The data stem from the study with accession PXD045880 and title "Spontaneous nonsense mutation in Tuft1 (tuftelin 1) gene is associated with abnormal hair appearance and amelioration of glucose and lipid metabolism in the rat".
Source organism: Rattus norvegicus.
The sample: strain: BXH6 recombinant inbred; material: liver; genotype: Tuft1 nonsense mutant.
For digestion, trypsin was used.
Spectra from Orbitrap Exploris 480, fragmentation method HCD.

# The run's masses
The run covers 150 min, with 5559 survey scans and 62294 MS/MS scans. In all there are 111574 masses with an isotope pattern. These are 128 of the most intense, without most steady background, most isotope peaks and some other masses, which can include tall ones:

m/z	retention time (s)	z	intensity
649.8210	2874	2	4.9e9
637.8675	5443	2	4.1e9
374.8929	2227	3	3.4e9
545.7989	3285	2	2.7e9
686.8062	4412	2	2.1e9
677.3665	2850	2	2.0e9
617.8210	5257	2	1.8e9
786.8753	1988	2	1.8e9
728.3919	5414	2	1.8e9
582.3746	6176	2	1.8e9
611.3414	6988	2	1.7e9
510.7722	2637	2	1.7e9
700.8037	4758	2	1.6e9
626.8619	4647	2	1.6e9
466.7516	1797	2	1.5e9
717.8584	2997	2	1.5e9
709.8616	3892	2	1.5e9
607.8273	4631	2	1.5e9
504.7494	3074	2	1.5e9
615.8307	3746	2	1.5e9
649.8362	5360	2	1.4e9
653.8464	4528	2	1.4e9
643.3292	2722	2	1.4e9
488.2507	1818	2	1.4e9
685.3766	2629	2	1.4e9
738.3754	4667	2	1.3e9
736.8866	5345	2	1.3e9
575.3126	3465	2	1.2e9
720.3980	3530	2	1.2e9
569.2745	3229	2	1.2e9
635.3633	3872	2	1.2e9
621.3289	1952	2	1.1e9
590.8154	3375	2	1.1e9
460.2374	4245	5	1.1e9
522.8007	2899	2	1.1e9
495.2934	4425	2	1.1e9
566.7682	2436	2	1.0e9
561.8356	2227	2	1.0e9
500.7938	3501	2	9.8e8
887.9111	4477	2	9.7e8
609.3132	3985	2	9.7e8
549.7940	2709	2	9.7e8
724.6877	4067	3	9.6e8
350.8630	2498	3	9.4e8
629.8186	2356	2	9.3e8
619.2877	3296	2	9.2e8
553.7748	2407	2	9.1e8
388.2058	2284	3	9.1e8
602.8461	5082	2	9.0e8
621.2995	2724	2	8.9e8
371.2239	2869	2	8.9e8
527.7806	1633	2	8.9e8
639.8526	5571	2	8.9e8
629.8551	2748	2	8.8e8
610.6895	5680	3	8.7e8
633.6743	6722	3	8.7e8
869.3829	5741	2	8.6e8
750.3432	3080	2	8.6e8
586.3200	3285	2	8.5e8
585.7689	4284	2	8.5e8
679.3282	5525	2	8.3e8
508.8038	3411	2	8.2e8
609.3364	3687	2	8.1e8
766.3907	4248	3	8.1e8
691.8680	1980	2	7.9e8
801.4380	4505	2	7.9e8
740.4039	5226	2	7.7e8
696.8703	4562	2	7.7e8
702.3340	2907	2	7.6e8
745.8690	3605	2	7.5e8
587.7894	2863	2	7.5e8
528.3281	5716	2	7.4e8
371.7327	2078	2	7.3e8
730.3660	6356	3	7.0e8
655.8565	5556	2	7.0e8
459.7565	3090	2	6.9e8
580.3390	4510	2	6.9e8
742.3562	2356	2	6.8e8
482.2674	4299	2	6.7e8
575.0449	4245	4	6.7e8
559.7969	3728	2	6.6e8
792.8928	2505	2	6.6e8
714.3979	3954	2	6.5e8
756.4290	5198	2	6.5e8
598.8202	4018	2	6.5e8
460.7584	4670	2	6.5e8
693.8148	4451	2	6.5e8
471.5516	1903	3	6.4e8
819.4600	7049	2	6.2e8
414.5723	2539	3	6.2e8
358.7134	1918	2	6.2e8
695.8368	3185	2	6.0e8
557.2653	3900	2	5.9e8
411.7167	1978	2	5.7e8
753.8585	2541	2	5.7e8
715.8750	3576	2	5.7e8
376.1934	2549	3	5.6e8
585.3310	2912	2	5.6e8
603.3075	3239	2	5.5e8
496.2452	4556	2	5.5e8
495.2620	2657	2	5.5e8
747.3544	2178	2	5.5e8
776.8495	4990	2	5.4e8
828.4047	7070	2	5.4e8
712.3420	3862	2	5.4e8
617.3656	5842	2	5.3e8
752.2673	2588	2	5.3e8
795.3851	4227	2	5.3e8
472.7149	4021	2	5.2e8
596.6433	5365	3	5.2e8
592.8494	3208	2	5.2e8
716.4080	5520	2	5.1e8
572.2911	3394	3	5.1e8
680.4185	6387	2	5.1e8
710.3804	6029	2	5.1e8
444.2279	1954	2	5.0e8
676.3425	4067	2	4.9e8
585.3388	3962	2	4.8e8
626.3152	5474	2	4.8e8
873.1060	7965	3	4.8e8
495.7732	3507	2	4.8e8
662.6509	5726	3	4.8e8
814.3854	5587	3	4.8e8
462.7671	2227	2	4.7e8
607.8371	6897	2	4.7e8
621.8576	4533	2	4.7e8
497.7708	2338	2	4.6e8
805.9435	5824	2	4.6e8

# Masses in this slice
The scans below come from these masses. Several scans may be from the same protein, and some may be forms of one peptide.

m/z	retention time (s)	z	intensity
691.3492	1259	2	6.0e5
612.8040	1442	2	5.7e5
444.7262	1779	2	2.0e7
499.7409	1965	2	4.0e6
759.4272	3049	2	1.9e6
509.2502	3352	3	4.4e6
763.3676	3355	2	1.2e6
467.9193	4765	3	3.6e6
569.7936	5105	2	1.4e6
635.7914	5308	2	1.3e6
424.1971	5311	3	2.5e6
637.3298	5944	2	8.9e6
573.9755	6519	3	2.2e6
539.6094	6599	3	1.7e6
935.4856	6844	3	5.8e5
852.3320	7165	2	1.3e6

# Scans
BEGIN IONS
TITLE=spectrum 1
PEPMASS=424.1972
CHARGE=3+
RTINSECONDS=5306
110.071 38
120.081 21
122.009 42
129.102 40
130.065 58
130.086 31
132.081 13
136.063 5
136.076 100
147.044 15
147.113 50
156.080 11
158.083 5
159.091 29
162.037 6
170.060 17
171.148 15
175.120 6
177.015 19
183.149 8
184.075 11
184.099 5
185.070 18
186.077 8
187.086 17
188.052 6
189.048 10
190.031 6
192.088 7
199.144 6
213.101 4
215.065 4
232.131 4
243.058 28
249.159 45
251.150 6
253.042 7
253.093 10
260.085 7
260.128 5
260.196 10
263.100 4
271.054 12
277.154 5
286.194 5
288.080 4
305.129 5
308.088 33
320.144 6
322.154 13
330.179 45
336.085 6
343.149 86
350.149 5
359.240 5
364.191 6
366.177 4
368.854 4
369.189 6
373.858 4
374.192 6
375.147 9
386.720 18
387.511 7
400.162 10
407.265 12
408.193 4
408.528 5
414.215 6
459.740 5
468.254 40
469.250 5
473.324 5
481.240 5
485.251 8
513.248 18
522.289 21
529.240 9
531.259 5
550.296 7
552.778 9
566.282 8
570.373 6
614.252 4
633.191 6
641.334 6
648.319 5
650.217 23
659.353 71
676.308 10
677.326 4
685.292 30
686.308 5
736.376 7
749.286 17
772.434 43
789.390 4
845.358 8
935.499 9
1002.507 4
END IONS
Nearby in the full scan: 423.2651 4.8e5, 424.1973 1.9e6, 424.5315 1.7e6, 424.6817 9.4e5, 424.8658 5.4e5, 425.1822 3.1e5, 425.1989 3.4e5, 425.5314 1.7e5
Match: C[+45.9877]WYIHDFLK [very high]
Interpreted peaks:
- y1+ +K, 147.113
- y2+ +L, 260.196
- y3+ +F, 407.265
- y4+ +D, 522.289
- y5+ +H, 659.353
- y5++, 330.179
- y6+ +I, 772.434
- y6++, 386.720
- y7+ +Y, 935.499
- y7++, 468.254
- b2+ +C[+45.9877]W, 336.085
- b5+ +YIH, 749.286
- b5++, 375.147
- y1-H2O+, 129.102
- y1-NH3+, 130.086
- y5-H2O+, 641.334
- y7-NH3++, 459.740
- y8-NH3++, 552.778
- a1+, 122.009
- a2+, 308.088
- YI-CO internal, 249.159
- IH internal, 251.150
- HD internal, 253.093
- DF internal, 263.100
- YI internal, 277.154
- WY-CO internal, 322.154
- WY internal, 350.149
- IHD internal, 366.177
- HDF internal, 400.162
- YIH internal, 414.215
- IHDF internal, 513.248
- YIHD internal, 529.240
- imm(H), 110.071
- imm(F), 120.081
- imm(Y), 136.076
- imm(W), 159.091

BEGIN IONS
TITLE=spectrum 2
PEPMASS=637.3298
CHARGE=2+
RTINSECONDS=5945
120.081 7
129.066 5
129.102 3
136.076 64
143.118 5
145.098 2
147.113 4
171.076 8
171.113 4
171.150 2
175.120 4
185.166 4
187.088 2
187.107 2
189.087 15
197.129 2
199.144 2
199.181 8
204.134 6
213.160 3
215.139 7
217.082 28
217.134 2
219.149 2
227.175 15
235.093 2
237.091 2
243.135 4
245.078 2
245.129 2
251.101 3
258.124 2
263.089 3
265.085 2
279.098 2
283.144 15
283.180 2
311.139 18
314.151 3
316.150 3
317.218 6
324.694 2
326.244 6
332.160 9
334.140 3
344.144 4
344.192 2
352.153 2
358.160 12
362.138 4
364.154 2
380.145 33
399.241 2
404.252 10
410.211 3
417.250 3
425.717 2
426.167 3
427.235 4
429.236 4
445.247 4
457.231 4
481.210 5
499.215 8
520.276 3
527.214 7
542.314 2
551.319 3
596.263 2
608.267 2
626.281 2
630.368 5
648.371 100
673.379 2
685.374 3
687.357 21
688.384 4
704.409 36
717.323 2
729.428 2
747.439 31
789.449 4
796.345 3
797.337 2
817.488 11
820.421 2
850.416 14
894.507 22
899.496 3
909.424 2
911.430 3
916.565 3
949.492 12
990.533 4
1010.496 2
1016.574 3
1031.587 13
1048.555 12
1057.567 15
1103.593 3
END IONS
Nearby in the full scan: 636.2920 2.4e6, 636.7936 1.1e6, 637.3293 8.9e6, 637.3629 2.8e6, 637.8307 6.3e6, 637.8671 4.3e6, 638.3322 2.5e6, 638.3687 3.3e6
Match: TDYFVPFSLGK [very high]
Interpreted peaks:
- y1+ +K, 147.113
- y2+ +G, 204.134
- y3+ +L, 317.218
- y4+ +S, 404.252
- y5+ +F, 551.319
- y6+ +P, 648.371
- y7+ +V, 747.439
- y8+ +F, 894.507
- y9+ +Y, 1057.567
- b2+ +TD, 217.082
- b3+ +Y, 380.145
- b4+ +F, 527.214
- b5+ +V, 626.281
- y1-H2O+, 129.102
- y2-NH3+, 187.107
- y7-H2O+, 729.428
- b3-H2O+, 362.138
- b5-H2O+, 608.267
- a2+, 189.087
- a3+, 352.153
- a4+, 499.215
- LG-CO internal, 143.118
- LG internal, 171.113
- VP internal, 197.129
- PF-CO internal, 217.134
- PF internal, 245.129
- DY-CO internal, 251.101
- DY internal, 279.098
- YF-CO internal, 283.144
- YF internal, 311.139
- PFS-H2O internal, 314.151
- PFS internal, 332.160
- YFV internal, 410.211
- DYF internal, 426.167
- PFSL internal, 445.247
- imm(F), 120.081
- imm(Y), 136.076
Likely interfering peptide: LLVVYPWTQR (2+), giving y1+ 175.120, b2+ 227.175, b3+ 326.244, y5+ 687.357, y6+ 850.416, y7+ 949.492, y8+ 1048.555

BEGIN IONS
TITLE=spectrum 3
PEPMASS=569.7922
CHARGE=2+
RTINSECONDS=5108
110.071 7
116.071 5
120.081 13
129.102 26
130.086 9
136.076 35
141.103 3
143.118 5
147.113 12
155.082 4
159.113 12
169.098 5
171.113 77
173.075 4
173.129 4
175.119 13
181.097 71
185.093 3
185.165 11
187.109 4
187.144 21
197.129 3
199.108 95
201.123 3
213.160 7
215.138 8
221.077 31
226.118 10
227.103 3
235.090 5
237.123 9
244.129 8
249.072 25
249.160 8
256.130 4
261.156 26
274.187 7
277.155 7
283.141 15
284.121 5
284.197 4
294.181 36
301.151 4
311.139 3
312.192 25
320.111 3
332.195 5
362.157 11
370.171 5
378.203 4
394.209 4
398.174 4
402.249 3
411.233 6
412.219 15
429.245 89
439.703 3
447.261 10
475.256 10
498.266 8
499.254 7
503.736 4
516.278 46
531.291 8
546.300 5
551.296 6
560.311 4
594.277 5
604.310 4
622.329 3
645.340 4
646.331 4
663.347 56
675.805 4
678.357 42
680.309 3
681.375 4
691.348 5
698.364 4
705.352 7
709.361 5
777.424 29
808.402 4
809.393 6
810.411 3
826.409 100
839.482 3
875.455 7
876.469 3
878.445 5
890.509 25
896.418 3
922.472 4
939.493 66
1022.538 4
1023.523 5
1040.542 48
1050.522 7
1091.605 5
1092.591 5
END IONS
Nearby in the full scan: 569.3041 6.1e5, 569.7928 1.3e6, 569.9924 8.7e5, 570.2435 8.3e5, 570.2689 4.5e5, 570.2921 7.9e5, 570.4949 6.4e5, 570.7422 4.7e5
Match: C[+45.9877]VLVFEQVR [high]
Interpreted peaks:
- y1+ +R, 175.119
- y2+ +V, 274.187
- y3+ +Q, 402.249
- y4+ +E, 531.291
- y5+ +F, 678.357
- y6+ +V, 777.424
- y7+ +L, 890.509
- b2+ +C[+45.9877]V, 249.072
- b3+ +L, 362.157
- a2+, 221.077
- imm(F), 120.081

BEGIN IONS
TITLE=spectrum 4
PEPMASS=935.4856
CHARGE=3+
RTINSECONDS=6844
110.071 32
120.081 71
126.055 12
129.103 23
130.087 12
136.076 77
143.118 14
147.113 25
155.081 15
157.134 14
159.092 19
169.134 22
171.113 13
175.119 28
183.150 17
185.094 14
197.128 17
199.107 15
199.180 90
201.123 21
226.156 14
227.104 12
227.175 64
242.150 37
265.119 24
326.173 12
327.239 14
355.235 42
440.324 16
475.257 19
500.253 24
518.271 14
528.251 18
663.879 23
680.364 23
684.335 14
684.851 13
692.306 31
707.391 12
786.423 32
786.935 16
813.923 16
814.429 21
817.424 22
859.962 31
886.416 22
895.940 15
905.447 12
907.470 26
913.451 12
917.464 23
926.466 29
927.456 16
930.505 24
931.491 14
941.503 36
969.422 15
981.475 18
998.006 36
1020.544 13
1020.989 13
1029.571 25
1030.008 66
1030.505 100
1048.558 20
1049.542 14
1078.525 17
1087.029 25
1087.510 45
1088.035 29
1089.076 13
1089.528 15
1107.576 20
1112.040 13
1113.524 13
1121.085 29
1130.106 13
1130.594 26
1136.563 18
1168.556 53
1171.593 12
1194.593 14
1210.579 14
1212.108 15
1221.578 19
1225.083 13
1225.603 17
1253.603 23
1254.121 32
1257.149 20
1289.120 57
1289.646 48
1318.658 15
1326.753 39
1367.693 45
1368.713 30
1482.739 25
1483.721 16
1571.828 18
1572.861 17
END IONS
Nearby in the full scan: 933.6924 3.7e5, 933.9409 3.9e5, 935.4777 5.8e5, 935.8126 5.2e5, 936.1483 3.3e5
Match: EYGPVYTLYFGTSPTVVLHGYDVVK [very high]
Interpreted peaks:
- y1+ +K, 147.113
- y6+, 680.364
- y7+ +H, 817.424
- y8+ +L, 930.505
- y9+ +V, 1029.571
- y12+ +PTV, 1326.753
- y12++, 663.879
- y13++ +S, 707.391
- y15+ +GT, 1571.828
- y15++, 786.423
- y16++ +F, 859.962
- y17++ +Y, 941.503
- y19++ +TL, 1048.558
- y20++ +Y, 1130.106
- y1-H2O+, 129.103
- y1-NH3+, 130.087
- y3-H2O+, 327.239
- y20-H2O++, 1121.085
- b5-H2O+, 528.251
- b8-H2O+, 905.447
- b22-H2O++, 1221.578
- a2+, 265.119
- imm(H), 110.071
- imm(F), 120.081
- imm(Y), 136.076

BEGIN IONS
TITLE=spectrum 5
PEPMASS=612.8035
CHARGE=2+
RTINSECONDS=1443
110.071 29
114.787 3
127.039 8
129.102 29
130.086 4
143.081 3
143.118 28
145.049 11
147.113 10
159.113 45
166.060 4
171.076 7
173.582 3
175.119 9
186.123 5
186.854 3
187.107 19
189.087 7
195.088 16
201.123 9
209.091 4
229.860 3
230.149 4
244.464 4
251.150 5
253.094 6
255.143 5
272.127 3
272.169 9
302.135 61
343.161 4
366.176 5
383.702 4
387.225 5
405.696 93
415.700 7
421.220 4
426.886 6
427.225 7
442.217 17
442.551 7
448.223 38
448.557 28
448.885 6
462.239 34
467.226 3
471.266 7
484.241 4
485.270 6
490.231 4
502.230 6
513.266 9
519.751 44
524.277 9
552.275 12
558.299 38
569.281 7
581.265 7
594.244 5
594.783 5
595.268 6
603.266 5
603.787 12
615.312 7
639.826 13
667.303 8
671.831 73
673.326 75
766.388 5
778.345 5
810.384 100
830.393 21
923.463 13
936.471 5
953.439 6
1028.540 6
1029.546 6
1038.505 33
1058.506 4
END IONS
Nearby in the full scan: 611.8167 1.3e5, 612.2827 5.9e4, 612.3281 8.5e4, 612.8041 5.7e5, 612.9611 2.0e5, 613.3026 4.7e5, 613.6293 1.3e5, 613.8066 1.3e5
Match: SVDIHDSAQPR [very high]
Interpreted peaks:
- y1+ +R, 175.119
- y2+ +P, 272.169
- y4+ +AQ, 471.266
- y5+ +S, 558.299
- y6+ +D, 673.326
- y7+ +H, 810.384
- y7++, 405.696
- y8+ +I, 923.463
- y8++, 462.239
- y9+ +D, 1038.505
- y9++, 519.751
- y10++ +V, 569.281
- b2+ +SV, 187.107
- b3+ +D, 302.135
- b5+ +IH, 552.275
- b6+ +D, 667.303
- b9+ +SAQ, 953.439
- y2-NH3+, 255.143
- a2+, 159.113
- IH internal, 251.150
- HD internal, 253.094
- DIH internal, 366.176
- imm(H), 110.071

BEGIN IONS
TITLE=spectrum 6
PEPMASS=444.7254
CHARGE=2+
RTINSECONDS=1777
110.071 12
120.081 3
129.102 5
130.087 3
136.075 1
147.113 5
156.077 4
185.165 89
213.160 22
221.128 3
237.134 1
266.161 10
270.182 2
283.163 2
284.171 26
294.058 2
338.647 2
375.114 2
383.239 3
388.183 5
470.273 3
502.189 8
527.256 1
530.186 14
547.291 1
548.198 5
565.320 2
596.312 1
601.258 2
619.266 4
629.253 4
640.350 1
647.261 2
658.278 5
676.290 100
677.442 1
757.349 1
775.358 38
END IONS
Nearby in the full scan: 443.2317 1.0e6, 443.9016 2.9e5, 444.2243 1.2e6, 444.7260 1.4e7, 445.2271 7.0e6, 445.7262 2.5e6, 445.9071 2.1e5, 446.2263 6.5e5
Match: IVGC[+45.9877]SVHK [very high]
Interpreted peaks:
- y1+ +K, 147.113
- y2+ +H, 284.171
- y3+ +V, 383.239
- y4+ +S, 470.273
- y5+ +C[+45.9877], 619.266
- y6+ +G, 676.290
- y6++, 338.647
- y7+ +V, 775.358
- y7++, 388.183
- b2+ +IV, 213.160
- b3+ +G, 270.182
- y1-H2O+, 129.102
- y1-NH3+, 130.087
- y2-H2O+, 266.161
- y5-H2O+, 601.258
- y6-H2O+, 658.278
- y7-H2O+, 757.349
- a2+, 185.165
- VH internal, 237.134
- GC[+45.9877]S internal, 294.058
- imm(H), 110.071

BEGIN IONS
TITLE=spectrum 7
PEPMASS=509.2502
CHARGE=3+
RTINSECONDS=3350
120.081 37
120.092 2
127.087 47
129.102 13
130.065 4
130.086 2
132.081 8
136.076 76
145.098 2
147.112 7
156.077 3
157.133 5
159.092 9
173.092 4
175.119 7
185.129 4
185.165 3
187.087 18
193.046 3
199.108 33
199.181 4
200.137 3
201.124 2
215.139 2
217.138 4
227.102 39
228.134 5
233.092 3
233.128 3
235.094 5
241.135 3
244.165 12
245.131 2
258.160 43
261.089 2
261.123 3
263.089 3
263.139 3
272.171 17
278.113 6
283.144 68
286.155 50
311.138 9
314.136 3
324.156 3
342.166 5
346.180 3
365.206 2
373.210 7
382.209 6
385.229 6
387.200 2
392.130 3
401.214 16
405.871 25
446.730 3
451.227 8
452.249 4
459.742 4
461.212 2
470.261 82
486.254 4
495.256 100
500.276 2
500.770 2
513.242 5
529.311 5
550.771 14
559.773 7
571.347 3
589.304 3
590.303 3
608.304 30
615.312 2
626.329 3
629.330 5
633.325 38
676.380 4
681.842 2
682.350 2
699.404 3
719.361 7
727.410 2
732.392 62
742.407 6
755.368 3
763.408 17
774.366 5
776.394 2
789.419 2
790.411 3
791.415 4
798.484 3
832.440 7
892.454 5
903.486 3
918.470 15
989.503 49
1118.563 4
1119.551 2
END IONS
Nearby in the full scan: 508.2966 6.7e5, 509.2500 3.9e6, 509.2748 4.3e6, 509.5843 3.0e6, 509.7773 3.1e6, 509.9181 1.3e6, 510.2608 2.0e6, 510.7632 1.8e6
Match: YFPEPESFKPER [very high]
Interpreted peaks:
- y1+ +R, 175.119
- y3+ +PE, 401.214
- y4+ +K, 529.311
- y5+ +F, 676.380
- y6+ +S, 763.408
- y6++, 382.209
- y7+ +E, 892.454
- y7++, 446.730
- y8+ +P, 989.503
- y8++, 495.256
- y9++ +E, 559.773
- y10++ +P, 608.304
- y10+++, 405.871
- y11++ +F, 681.842
- b2+ +YF, 311.138
- y2-H2O+, 286.155
- y8-H2O++, 486.254
- y9-H2O++, 550.771
- a2+, 283.144
- PE-CO internal, 199.108
- PE internal, 227.102
- PES internal, 314.136
- PEP internal, 324.156
- imm(F), 120.081
- imm(Y), 136.076
- y11++ 13C, 682.350
Likely interfering peptide: VWVYPPEK (2+), giving y1+ 147.112, y3+ 373.210, y4+ 470.261, y5+ 633.325, y6+ 732.392, y7+ 918.470

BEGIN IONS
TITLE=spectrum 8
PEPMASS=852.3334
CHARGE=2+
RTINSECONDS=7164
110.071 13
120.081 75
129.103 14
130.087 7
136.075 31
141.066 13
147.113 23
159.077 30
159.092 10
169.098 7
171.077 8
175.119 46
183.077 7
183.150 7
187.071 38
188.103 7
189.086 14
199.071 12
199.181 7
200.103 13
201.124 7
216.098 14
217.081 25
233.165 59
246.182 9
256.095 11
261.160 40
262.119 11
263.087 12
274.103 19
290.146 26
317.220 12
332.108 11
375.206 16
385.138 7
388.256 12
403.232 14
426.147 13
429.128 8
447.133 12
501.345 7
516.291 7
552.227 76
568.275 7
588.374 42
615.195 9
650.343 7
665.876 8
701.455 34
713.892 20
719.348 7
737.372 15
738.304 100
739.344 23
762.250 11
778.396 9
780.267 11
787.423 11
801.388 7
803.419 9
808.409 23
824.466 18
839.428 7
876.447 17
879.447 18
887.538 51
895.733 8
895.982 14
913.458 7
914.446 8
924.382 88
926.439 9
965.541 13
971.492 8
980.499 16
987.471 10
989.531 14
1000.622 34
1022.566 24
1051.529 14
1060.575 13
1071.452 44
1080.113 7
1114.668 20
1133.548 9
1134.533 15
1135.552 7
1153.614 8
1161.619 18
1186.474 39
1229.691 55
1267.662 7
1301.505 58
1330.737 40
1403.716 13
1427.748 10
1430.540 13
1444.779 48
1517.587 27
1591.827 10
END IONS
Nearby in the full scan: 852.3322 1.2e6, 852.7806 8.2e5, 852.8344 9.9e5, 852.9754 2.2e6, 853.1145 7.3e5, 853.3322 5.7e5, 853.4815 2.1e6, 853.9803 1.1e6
Match: GESEDDFWWC[+45.9877]IDR [very high]
Interpreted peaks:
- y1+ +R, 175.119
- y2+ +D, 290.146
- y3+ +I, 403.232
- y4+ +C[+45.9877], 552.227
- y5+ +W, 738.304
- y6+ +W, 924.382
- y7+ +F, 1071.452
- y8+ +D, 1186.474
- y9+ +D, 1301.505
- y10+ +E, 1430.540
- y11+ +S, 1517.587
- b2+ +GE, 187.071
- b3+ +S, 274.103
- b7+, 780.267
- b3-H2O+, 256.095
- b4-H2O+, 385.138
- b7-H2O+, 762.250
- a2+, 159.077
- SED internal, 332.108
- SEDD internal, 447.133
- imm(F), 120.081
- imm(W), 159.092

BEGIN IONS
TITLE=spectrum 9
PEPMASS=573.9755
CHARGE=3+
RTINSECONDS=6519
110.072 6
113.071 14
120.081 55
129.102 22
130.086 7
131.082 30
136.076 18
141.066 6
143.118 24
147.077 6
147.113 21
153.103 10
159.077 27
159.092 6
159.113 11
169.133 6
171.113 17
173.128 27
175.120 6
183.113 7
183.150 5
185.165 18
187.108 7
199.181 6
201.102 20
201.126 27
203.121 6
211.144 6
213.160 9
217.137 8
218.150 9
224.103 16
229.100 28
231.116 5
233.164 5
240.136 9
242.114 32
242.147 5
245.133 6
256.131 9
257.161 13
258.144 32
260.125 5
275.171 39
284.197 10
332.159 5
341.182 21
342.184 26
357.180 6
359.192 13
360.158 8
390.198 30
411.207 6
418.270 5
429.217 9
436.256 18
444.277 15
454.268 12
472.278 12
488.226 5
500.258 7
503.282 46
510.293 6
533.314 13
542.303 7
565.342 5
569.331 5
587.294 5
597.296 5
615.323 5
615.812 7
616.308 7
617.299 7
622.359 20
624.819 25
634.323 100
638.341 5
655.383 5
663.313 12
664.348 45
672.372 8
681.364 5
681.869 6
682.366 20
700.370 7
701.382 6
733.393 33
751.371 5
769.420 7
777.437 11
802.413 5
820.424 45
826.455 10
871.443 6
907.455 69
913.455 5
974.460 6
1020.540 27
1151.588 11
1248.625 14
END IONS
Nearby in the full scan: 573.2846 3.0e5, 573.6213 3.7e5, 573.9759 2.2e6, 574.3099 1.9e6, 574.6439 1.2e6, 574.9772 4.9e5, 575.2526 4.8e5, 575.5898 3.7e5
Match: GTTVLPMLSSVMLDQK [very high]
Interpreted peaks:
- y1+ +K, 147.113
- y2+ +Q, 275.171
- y3+ +D, 390.198
- y4+ +L, 503.282
- y5+ +M, 634.323
- y6+ +V, 733.393
- y7+ +S, 820.424
- y8+ +S, 907.455
- y9+ +L, 1020.540
- y10+ +M, 1151.588
- y11+ +P, 1248.625
- y11++, 624.819
- y12++ +L, 681.364
- b2+ +GT, 159.077
- b3+ +T, 260.125
- b4+ +V, 359.192
- b5+ +L, 472.278
- b6+ +P, 569.331
- b7+ +M, 700.370
- y1-H2O+, 129.102
- y1-NH3+, 130.086
- y2-H2O+, 257.161
- y2-NH3+, 258.144
- y5-H2O+, 616.308
- y5-NH3+, 617.299
- y7-H2O+, 802.413
- y11-H2O++, 615.812
- b2-H2O+, 141.066
- b3-H2O+, 242.114
- b4-H2O+, 341.182
- b5-H2O+, 454.268
- b7-H2O+, 682.366
- a2+, 131.082
- a7+, 672.372
- SV-CO internal, 159.113
- LP-CO internal, 183.150
- VL-CO internal, 185.165
- SV internal, 187.108
- VM-CO internal, 203.121
- LP internal, 211.144
- VL internal, 213.160
- ML-CO internal, 217.137
- PM internal, 229.100
- VM internal, 231.116
- ML internal, 245.133
- LPM internal, 342.184
- MLD internal, 360.158
- PMLS internal, 429.217
- y12++ 13C, 681.869

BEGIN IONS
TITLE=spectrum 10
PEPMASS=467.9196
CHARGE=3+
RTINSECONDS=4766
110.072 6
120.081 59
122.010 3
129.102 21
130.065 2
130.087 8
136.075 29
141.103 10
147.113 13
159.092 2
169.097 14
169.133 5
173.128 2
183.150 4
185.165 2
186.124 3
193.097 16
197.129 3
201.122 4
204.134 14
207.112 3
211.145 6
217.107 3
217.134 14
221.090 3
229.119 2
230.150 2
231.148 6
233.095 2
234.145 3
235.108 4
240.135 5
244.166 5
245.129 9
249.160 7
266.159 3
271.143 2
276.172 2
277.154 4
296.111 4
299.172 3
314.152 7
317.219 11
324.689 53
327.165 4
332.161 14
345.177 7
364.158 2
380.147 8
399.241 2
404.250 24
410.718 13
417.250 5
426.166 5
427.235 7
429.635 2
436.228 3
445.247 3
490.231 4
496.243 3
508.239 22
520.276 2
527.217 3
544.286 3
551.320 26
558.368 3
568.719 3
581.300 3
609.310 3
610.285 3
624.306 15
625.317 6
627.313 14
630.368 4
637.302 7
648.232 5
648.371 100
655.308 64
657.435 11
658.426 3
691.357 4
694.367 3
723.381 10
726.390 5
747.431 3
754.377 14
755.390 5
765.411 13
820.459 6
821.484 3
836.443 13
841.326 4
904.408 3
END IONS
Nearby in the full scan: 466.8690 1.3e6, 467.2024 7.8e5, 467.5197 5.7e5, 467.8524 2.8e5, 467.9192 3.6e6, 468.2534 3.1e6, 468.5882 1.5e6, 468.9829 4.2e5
Compared with scan 2, this peptide measures about 128.09 Da heavier. Shared peaks include scan 2's y1+, y2+, y3+, y4+, y5+ and y6+. Shifted by that mass: that scan's b2+ to 345.177 (b3+ here), b3+ to 508.239 (b4+ here), b4+ to 655.308 (b5+ here), b5+ to 754.377 (b6+ here).
Match: KTDYFVPFSLGK [very high]
Interpreted peaks:
- y1+ +K, 147.113
- y2+ +G, 204.134
- y3+ +L, 317.219
- y4+ +S, 404.250
- y5+ +F, 551.320
- y6+ +P, 648.371
- y6++, 324.689
- b2+ +KT, 230.150
- b3+ +D, 345.177
- b4+ +Y, 508.239
- b5+ +F, 655.308
- b6+ +V, 754.377
- y1-H2O+, 129.102
- y1-NH3+, 130.087
- y2-H2O+, 186.124
- b3-H2O+, 327.165
- b4-H2O+, 490.231
- b5-H2O+, 637.302
- a5+, 627.313
- VP-CO internal, 169.133
- SL-CO internal, 173.128
- VP internal, 197.129
- SL internal, 201.122
- FS-CO internal, 207.112
- PF-CO internal, 217.134
- FS internal, 235.108
- PF internal, 245.129
- PFS-H2O internal, 314.152
- PFS internal, 332.161
- TDY internal, 380.147
- DYF internal, 426.166
- PFSL internal, 445.247
- TDYF internal, 527.217
- imm(F), 120.081
- imm(Y), 136.075

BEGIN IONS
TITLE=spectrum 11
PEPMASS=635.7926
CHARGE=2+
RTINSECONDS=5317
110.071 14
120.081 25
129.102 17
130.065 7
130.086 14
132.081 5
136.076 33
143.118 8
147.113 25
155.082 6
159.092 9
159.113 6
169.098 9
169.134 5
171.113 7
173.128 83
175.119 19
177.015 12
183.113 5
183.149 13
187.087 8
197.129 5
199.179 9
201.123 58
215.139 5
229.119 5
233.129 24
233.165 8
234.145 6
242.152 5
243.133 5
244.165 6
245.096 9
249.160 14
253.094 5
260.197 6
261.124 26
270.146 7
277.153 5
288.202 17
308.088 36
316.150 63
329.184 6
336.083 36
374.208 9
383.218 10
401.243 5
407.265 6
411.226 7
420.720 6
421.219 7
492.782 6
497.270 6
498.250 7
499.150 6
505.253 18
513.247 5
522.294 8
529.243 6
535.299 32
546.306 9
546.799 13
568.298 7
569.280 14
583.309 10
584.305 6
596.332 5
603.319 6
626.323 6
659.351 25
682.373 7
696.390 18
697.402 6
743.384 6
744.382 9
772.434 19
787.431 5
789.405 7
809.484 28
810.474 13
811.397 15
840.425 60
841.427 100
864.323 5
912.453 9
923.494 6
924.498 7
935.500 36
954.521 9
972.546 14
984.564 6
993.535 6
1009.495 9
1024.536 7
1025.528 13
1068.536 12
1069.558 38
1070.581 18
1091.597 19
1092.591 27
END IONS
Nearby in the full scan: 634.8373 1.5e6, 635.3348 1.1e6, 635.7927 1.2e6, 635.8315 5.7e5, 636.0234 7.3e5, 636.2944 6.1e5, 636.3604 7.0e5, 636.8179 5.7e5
The same neutral mass as scan 1, in a different charge state and at about the same time. The peaks in common include scan 1's b2+, y1+, y2+, y3+, y4+, y5+, y6+ and y7+.
Match: C[+45.9877]WYIHDFLK [very high]
Interpreted peaks:
- y1+ +K, 147.113
- y2+ +L, 260.197
- y3+ +F, 407.265
- y4+ +D, 522.294
- y5+ +H, 659.351
- y6+ +I, 772.434
- y7+ +Y, 935.500
- b2+ +C[+45.9877]W, 336.083
- b3+ +Y, 499.150
- b6+ +IHD, 864.323
- y1-H2O+, 129.102
- y1-NH3+, 130.086
- a2+, 308.088
- IHDF internal, 513.247
- YIHD internal, 529.243
- imm(H), 110.071
- imm(F), 120.081
- imm(Y), 136.076
- imm(W), 159.092

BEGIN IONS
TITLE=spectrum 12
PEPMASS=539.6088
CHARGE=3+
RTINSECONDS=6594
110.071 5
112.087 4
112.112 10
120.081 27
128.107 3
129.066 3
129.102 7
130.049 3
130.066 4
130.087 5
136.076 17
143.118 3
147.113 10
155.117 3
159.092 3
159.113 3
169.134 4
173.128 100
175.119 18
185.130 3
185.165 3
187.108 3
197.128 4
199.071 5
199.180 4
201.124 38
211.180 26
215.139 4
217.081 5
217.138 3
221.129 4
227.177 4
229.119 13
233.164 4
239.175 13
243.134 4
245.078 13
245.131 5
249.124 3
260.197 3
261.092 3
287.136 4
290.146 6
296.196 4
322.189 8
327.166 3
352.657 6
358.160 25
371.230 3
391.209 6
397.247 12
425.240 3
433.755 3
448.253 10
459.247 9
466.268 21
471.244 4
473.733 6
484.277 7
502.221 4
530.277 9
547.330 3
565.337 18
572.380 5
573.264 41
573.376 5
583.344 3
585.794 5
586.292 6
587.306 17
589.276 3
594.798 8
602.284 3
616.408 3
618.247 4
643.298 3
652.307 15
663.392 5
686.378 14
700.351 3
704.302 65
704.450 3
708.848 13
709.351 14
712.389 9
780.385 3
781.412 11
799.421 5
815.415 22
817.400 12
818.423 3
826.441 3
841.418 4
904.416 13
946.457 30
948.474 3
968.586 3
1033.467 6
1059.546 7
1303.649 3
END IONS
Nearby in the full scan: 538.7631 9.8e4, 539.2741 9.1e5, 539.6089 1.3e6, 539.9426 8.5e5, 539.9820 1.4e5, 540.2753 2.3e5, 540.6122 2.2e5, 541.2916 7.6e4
Match: SLLDELMEVQHFR [very high]
Interpreted peaks:
- y1+ +R, 175.119
- y2+ +F, 322.189
- y3+ +H, 459.247
- y4+ +Q, 587.306
- y5+ +V, 686.378
- y6+ +E, 815.415
- y7+ +M, 946.457
- y7++, 473.733
- y8+ +L, 1059.546
- y8++, 530.277
- y9++ +E, 594.798
- y10++ +D, 652.307
- y11++ +L, 708.848
- b2+ +SL, 201.124
- y9-H2O++, 585.794
- y9-NH3++, 586.292
- y10-H2O++, 643.298
- b3-H2O+, 296.196
- a2+, 173.128
- LDE internal, 358.160
- LLDE internal, 471.244
- imm(H), 110.071
- imm(R-NH3), 112.087
- imm(F), 120.081
- y11++ 13C, 709.351

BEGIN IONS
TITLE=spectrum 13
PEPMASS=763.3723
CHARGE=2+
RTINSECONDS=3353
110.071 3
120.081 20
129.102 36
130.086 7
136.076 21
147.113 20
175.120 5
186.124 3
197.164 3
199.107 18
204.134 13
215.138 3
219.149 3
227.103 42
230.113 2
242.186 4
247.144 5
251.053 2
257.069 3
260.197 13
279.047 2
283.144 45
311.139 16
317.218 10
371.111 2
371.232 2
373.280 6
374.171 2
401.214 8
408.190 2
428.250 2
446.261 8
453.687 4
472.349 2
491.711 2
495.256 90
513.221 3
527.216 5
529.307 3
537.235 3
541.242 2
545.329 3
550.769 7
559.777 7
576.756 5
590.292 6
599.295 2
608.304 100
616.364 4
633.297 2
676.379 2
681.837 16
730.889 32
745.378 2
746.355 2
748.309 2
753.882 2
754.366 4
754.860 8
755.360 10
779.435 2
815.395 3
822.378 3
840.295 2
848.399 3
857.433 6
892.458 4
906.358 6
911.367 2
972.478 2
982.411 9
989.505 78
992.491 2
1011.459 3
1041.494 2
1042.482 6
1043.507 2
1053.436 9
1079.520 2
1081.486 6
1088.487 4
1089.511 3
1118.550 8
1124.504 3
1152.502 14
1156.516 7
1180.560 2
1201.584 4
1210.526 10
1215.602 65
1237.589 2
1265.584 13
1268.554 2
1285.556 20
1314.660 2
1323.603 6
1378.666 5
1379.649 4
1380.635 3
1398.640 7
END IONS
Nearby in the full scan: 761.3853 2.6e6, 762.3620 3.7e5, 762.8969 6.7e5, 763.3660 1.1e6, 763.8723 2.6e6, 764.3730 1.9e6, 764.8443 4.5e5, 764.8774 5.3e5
The same neutral mass as scan 7, in a different charge state and at about the same time. Shared peaks include that scan's y4+, y5+, y7+, y8+, y8++, y9++, y10++ and y11++.
Match: YFPEPESFKPER [very high]
Interpreted peaks:
- y1+ +R, 175.120
- y3+ +PE, 401.214
- y4+ +K, 529.307
- y5+ +F, 676.379
- y7+ +ES, 892.458
- y8+ +P, 989.505
- y8++, 495.256
- y9+ +E, 1118.550
- y9++, 559.777
- y10+ +P, 1215.602
- y10++, 608.304
- y11++ +F, 681.837
- b2+ +YF, 311.139
- b3+ +P, 408.190
- b4+ +E, 537.235
- y8-NH3+, 972.478
- y9-H2O++, 550.769
- y10-H2O++, 599.295
- a2+, 283.144
- parent-H2O++, 754.366
- parent-NH3++, 754.860
- PE-CO internal, 199.107
- PE internal, 227.103
- FPE internal, 374.171
- imm(F), 120.081
- imm(Y), 136.076
- parent-NH3++ 13C, 755.360

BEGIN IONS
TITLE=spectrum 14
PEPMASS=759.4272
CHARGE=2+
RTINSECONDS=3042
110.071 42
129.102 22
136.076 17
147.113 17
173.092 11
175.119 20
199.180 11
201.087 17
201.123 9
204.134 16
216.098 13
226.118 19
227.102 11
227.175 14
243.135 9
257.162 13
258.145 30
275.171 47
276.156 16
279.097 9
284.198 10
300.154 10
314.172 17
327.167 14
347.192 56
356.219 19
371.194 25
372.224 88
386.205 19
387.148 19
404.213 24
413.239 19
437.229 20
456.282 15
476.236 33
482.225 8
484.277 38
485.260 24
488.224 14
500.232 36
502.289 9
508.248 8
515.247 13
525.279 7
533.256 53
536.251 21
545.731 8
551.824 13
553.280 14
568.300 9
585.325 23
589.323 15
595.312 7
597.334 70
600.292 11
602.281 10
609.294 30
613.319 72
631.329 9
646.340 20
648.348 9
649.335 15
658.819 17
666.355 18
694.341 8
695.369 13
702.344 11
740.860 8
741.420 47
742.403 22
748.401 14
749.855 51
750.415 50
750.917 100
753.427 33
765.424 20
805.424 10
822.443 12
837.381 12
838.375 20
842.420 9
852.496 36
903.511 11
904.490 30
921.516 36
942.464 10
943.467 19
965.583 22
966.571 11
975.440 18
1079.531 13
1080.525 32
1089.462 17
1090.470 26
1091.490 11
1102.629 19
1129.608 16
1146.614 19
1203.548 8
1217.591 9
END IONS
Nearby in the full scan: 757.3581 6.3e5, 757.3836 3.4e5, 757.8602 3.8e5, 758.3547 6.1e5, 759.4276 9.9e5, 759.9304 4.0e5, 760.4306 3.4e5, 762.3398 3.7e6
Match: QSSLHLVGVPQPAGK [very high]
Interpreted peaks:
- y1+ +K, 147.113
- y2+ +G, 204.134
- y3+ +A, 275.171
- y4+ +P, 372.224
- y6+ +PQ, 597.334
- y8+ +GV, 753.427
- y9+ +V, 852.496
- y10+ +L, 965.583
- y11+ +H, 1102.629
- y11++, 551.824
- b2+ +QS, 216.098
- b5+ +SLH, 553.280
- b6+ +L, 666.355
- b7+ +V, 765.424
- b8+ +G, 822.443
- b9+ +V, 921.516
- b11+ +PQ, 1146.614
- y1-H2O+, 129.102
- y3-H2O+, 257.162
- y3-NH3+, 258.145
- b5-NH3+, 536.251
- b6-H2O+, 648.348
- b6-NH3+, 649.335
- b7-NH3+, 748.401
- b8-NH3+, 805.424
- b9-H2O+, 903.511
- b9-NH3+, 904.490
- b11-NH3+, 1129.608
- a5+, 525.279
- parent-H2O++, 750.415
- parent-NH3++, 750.917
- PAG internal, 226.118
- imm(H), 110.071

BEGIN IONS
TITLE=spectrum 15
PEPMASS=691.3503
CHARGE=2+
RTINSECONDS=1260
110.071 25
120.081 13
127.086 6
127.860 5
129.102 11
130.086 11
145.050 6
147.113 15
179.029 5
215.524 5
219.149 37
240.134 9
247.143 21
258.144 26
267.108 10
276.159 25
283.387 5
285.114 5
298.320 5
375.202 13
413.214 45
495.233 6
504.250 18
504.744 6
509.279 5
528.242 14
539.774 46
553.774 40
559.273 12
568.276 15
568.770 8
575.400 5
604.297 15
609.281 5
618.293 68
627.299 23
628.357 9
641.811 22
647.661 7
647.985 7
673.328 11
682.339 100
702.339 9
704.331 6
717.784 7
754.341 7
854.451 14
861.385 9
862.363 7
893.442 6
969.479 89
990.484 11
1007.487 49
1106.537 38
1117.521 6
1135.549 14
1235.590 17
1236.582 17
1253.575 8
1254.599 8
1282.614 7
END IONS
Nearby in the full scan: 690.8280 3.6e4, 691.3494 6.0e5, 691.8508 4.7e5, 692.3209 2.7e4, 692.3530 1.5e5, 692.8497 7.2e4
Match: VFQPRPEDHEK [very high]
Interpreted peaks:
- y1+ +K, 147.113
- y2+ +E, 276.159
- y3+ +H, 413.214
- y4+ +D, 528.242
- y6+ +PE, 754.341
- y8+ +PR, 1007.487
- y8++, 504.250
- y9+ +Q, 1135.549
- y9++, 568.276
- y10+ +F, 1282.614
- y10++, 641.811
- b2+ +VF, 247.143
- b3+ +Q, 375.202
- b5+ +PR, 628.357
- b7+ +PE, 854.451
- b8+ +D, 969.479
- b9+ +H, 1106.537
- b9++, 553.774
- b10+ +E, 1235.590
- b10++, 618.293
- y1-H2O+, 129.102
- y1-NH3+, 130.086
- y2-H2O+, 258.144
- y9-H2O++, 559.273
- b10-H2O++, 609.281
- a2+, 219.149
- parent-H2O++, 682.339
- HE internal, 267.108
- imm(H), 110.071
- imm(F), 120.081

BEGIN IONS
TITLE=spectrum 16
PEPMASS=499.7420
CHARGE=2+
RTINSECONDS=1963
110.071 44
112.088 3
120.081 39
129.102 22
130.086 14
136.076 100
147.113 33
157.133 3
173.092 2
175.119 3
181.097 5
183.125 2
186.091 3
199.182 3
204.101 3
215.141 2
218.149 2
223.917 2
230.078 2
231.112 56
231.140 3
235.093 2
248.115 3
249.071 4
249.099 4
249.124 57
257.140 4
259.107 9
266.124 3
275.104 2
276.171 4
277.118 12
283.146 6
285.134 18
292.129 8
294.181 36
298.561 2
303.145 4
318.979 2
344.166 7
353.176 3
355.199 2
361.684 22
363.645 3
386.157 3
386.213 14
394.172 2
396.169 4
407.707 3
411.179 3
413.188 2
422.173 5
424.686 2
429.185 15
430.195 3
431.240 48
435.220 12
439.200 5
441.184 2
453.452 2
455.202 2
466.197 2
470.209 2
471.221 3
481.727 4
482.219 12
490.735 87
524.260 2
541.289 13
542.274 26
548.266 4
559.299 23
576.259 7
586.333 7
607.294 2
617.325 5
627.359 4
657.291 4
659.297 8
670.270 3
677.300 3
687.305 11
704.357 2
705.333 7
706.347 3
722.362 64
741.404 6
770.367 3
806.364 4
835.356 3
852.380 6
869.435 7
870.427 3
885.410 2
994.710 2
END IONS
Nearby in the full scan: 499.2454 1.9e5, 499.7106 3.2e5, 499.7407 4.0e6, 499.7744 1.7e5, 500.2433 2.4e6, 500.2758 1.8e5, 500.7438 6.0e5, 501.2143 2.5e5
Match: EFYQHFK [very high]
Interpreted peaks:
- y1+ +K, 147.113
- y2+ +F, 294.181
- y3+ +H, 431.240
- y4+ +Q, 559.299
- y5+ +Y, 722.362
- y5++, 361.684
- y6+ +F, 869.435
- y6++, 435.220
- b2+ +EF, 277.118
- y1-H2O+, 129.102
- y1-NH3+, 130.086
- y2-H2O+, 276.171
- y4-H2O+, 541.289
- y4-NH3+, 542.274
- y5-NH3+, 705.333
- y5-NH3++, 353.176
- b2-H2O+, 259.107
- b3-H2O+, 422.173
- a2+, 249.124
- parent-H2O++, 490.735
- HF-CO internal, 257.140
- QH internal, 266.124
- HF internal, 285.134
- YQ internal, 292.129
- YQH internal, 429.185
- FYQ internal, 439.200
- FYQH internal, 576.259
- imm(H), 110.071
- imm(F), 120.081
- imm(Y), 136.076

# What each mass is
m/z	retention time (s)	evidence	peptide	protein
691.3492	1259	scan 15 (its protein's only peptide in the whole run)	VFQPRPEDHEK	Mrpl30 (rests on one peptide)
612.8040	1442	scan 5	SVDIHDSAQPR	Arfgef1
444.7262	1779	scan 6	IVGC[+45.9877]SVHK	Hnrnpc
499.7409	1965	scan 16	EFYQHFK	Cyp39a1
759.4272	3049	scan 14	QSSLHLVGVPQPAGK	Cyp39a1
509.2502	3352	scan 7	YFPEPESFKPER	Cyp39a1
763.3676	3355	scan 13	YFPEPESFKPER	Cyp39a1
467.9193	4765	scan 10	KTDYFVPFSLGK	Cyp2c23
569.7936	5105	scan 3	C[+45.9877]VLVFEQVR	Soat2
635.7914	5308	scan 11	C[+45.9877]WYIHDFLK	Ufc1
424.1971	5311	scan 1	C[+45.9877]WYIHDFLK	Ufc1
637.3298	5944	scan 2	TDYFVPFSLGK	Cyp2c23
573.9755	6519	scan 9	GTTVLPMLSSVMLDQK	Cyp2c23
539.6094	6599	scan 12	SLLDELMEVQHFR	a variant or close relative of Soat2
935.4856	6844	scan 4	EYGPVYTLYFGTSPTVVLHGYDVVK	Cyp2c23
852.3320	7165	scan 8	GESEDDFWWC[+45.9877]IDR	Ahcyl1

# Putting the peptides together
- Scans 2, 4, 9 and 10: 4 peptides of Cytochrome P450 2C23 (Cyp2c23, P24470). These scans cover residues 64-88, 388-403 and 425-436 of its 494 residues.
- Scans 3 and 12: 2 peptides of Sterol O-acyltransferase 2 (Soat2, Q7TQM4) or of its close relatives.
- Scans 7, 13, 14 and 16: 3 peptides of Cytochrome P450, family 39, subfamily a, polypeptide 1 (Cyp39a1, D4AE09). These scans cover residues 192-198, 344-355 and 412-426 of its 435 residues.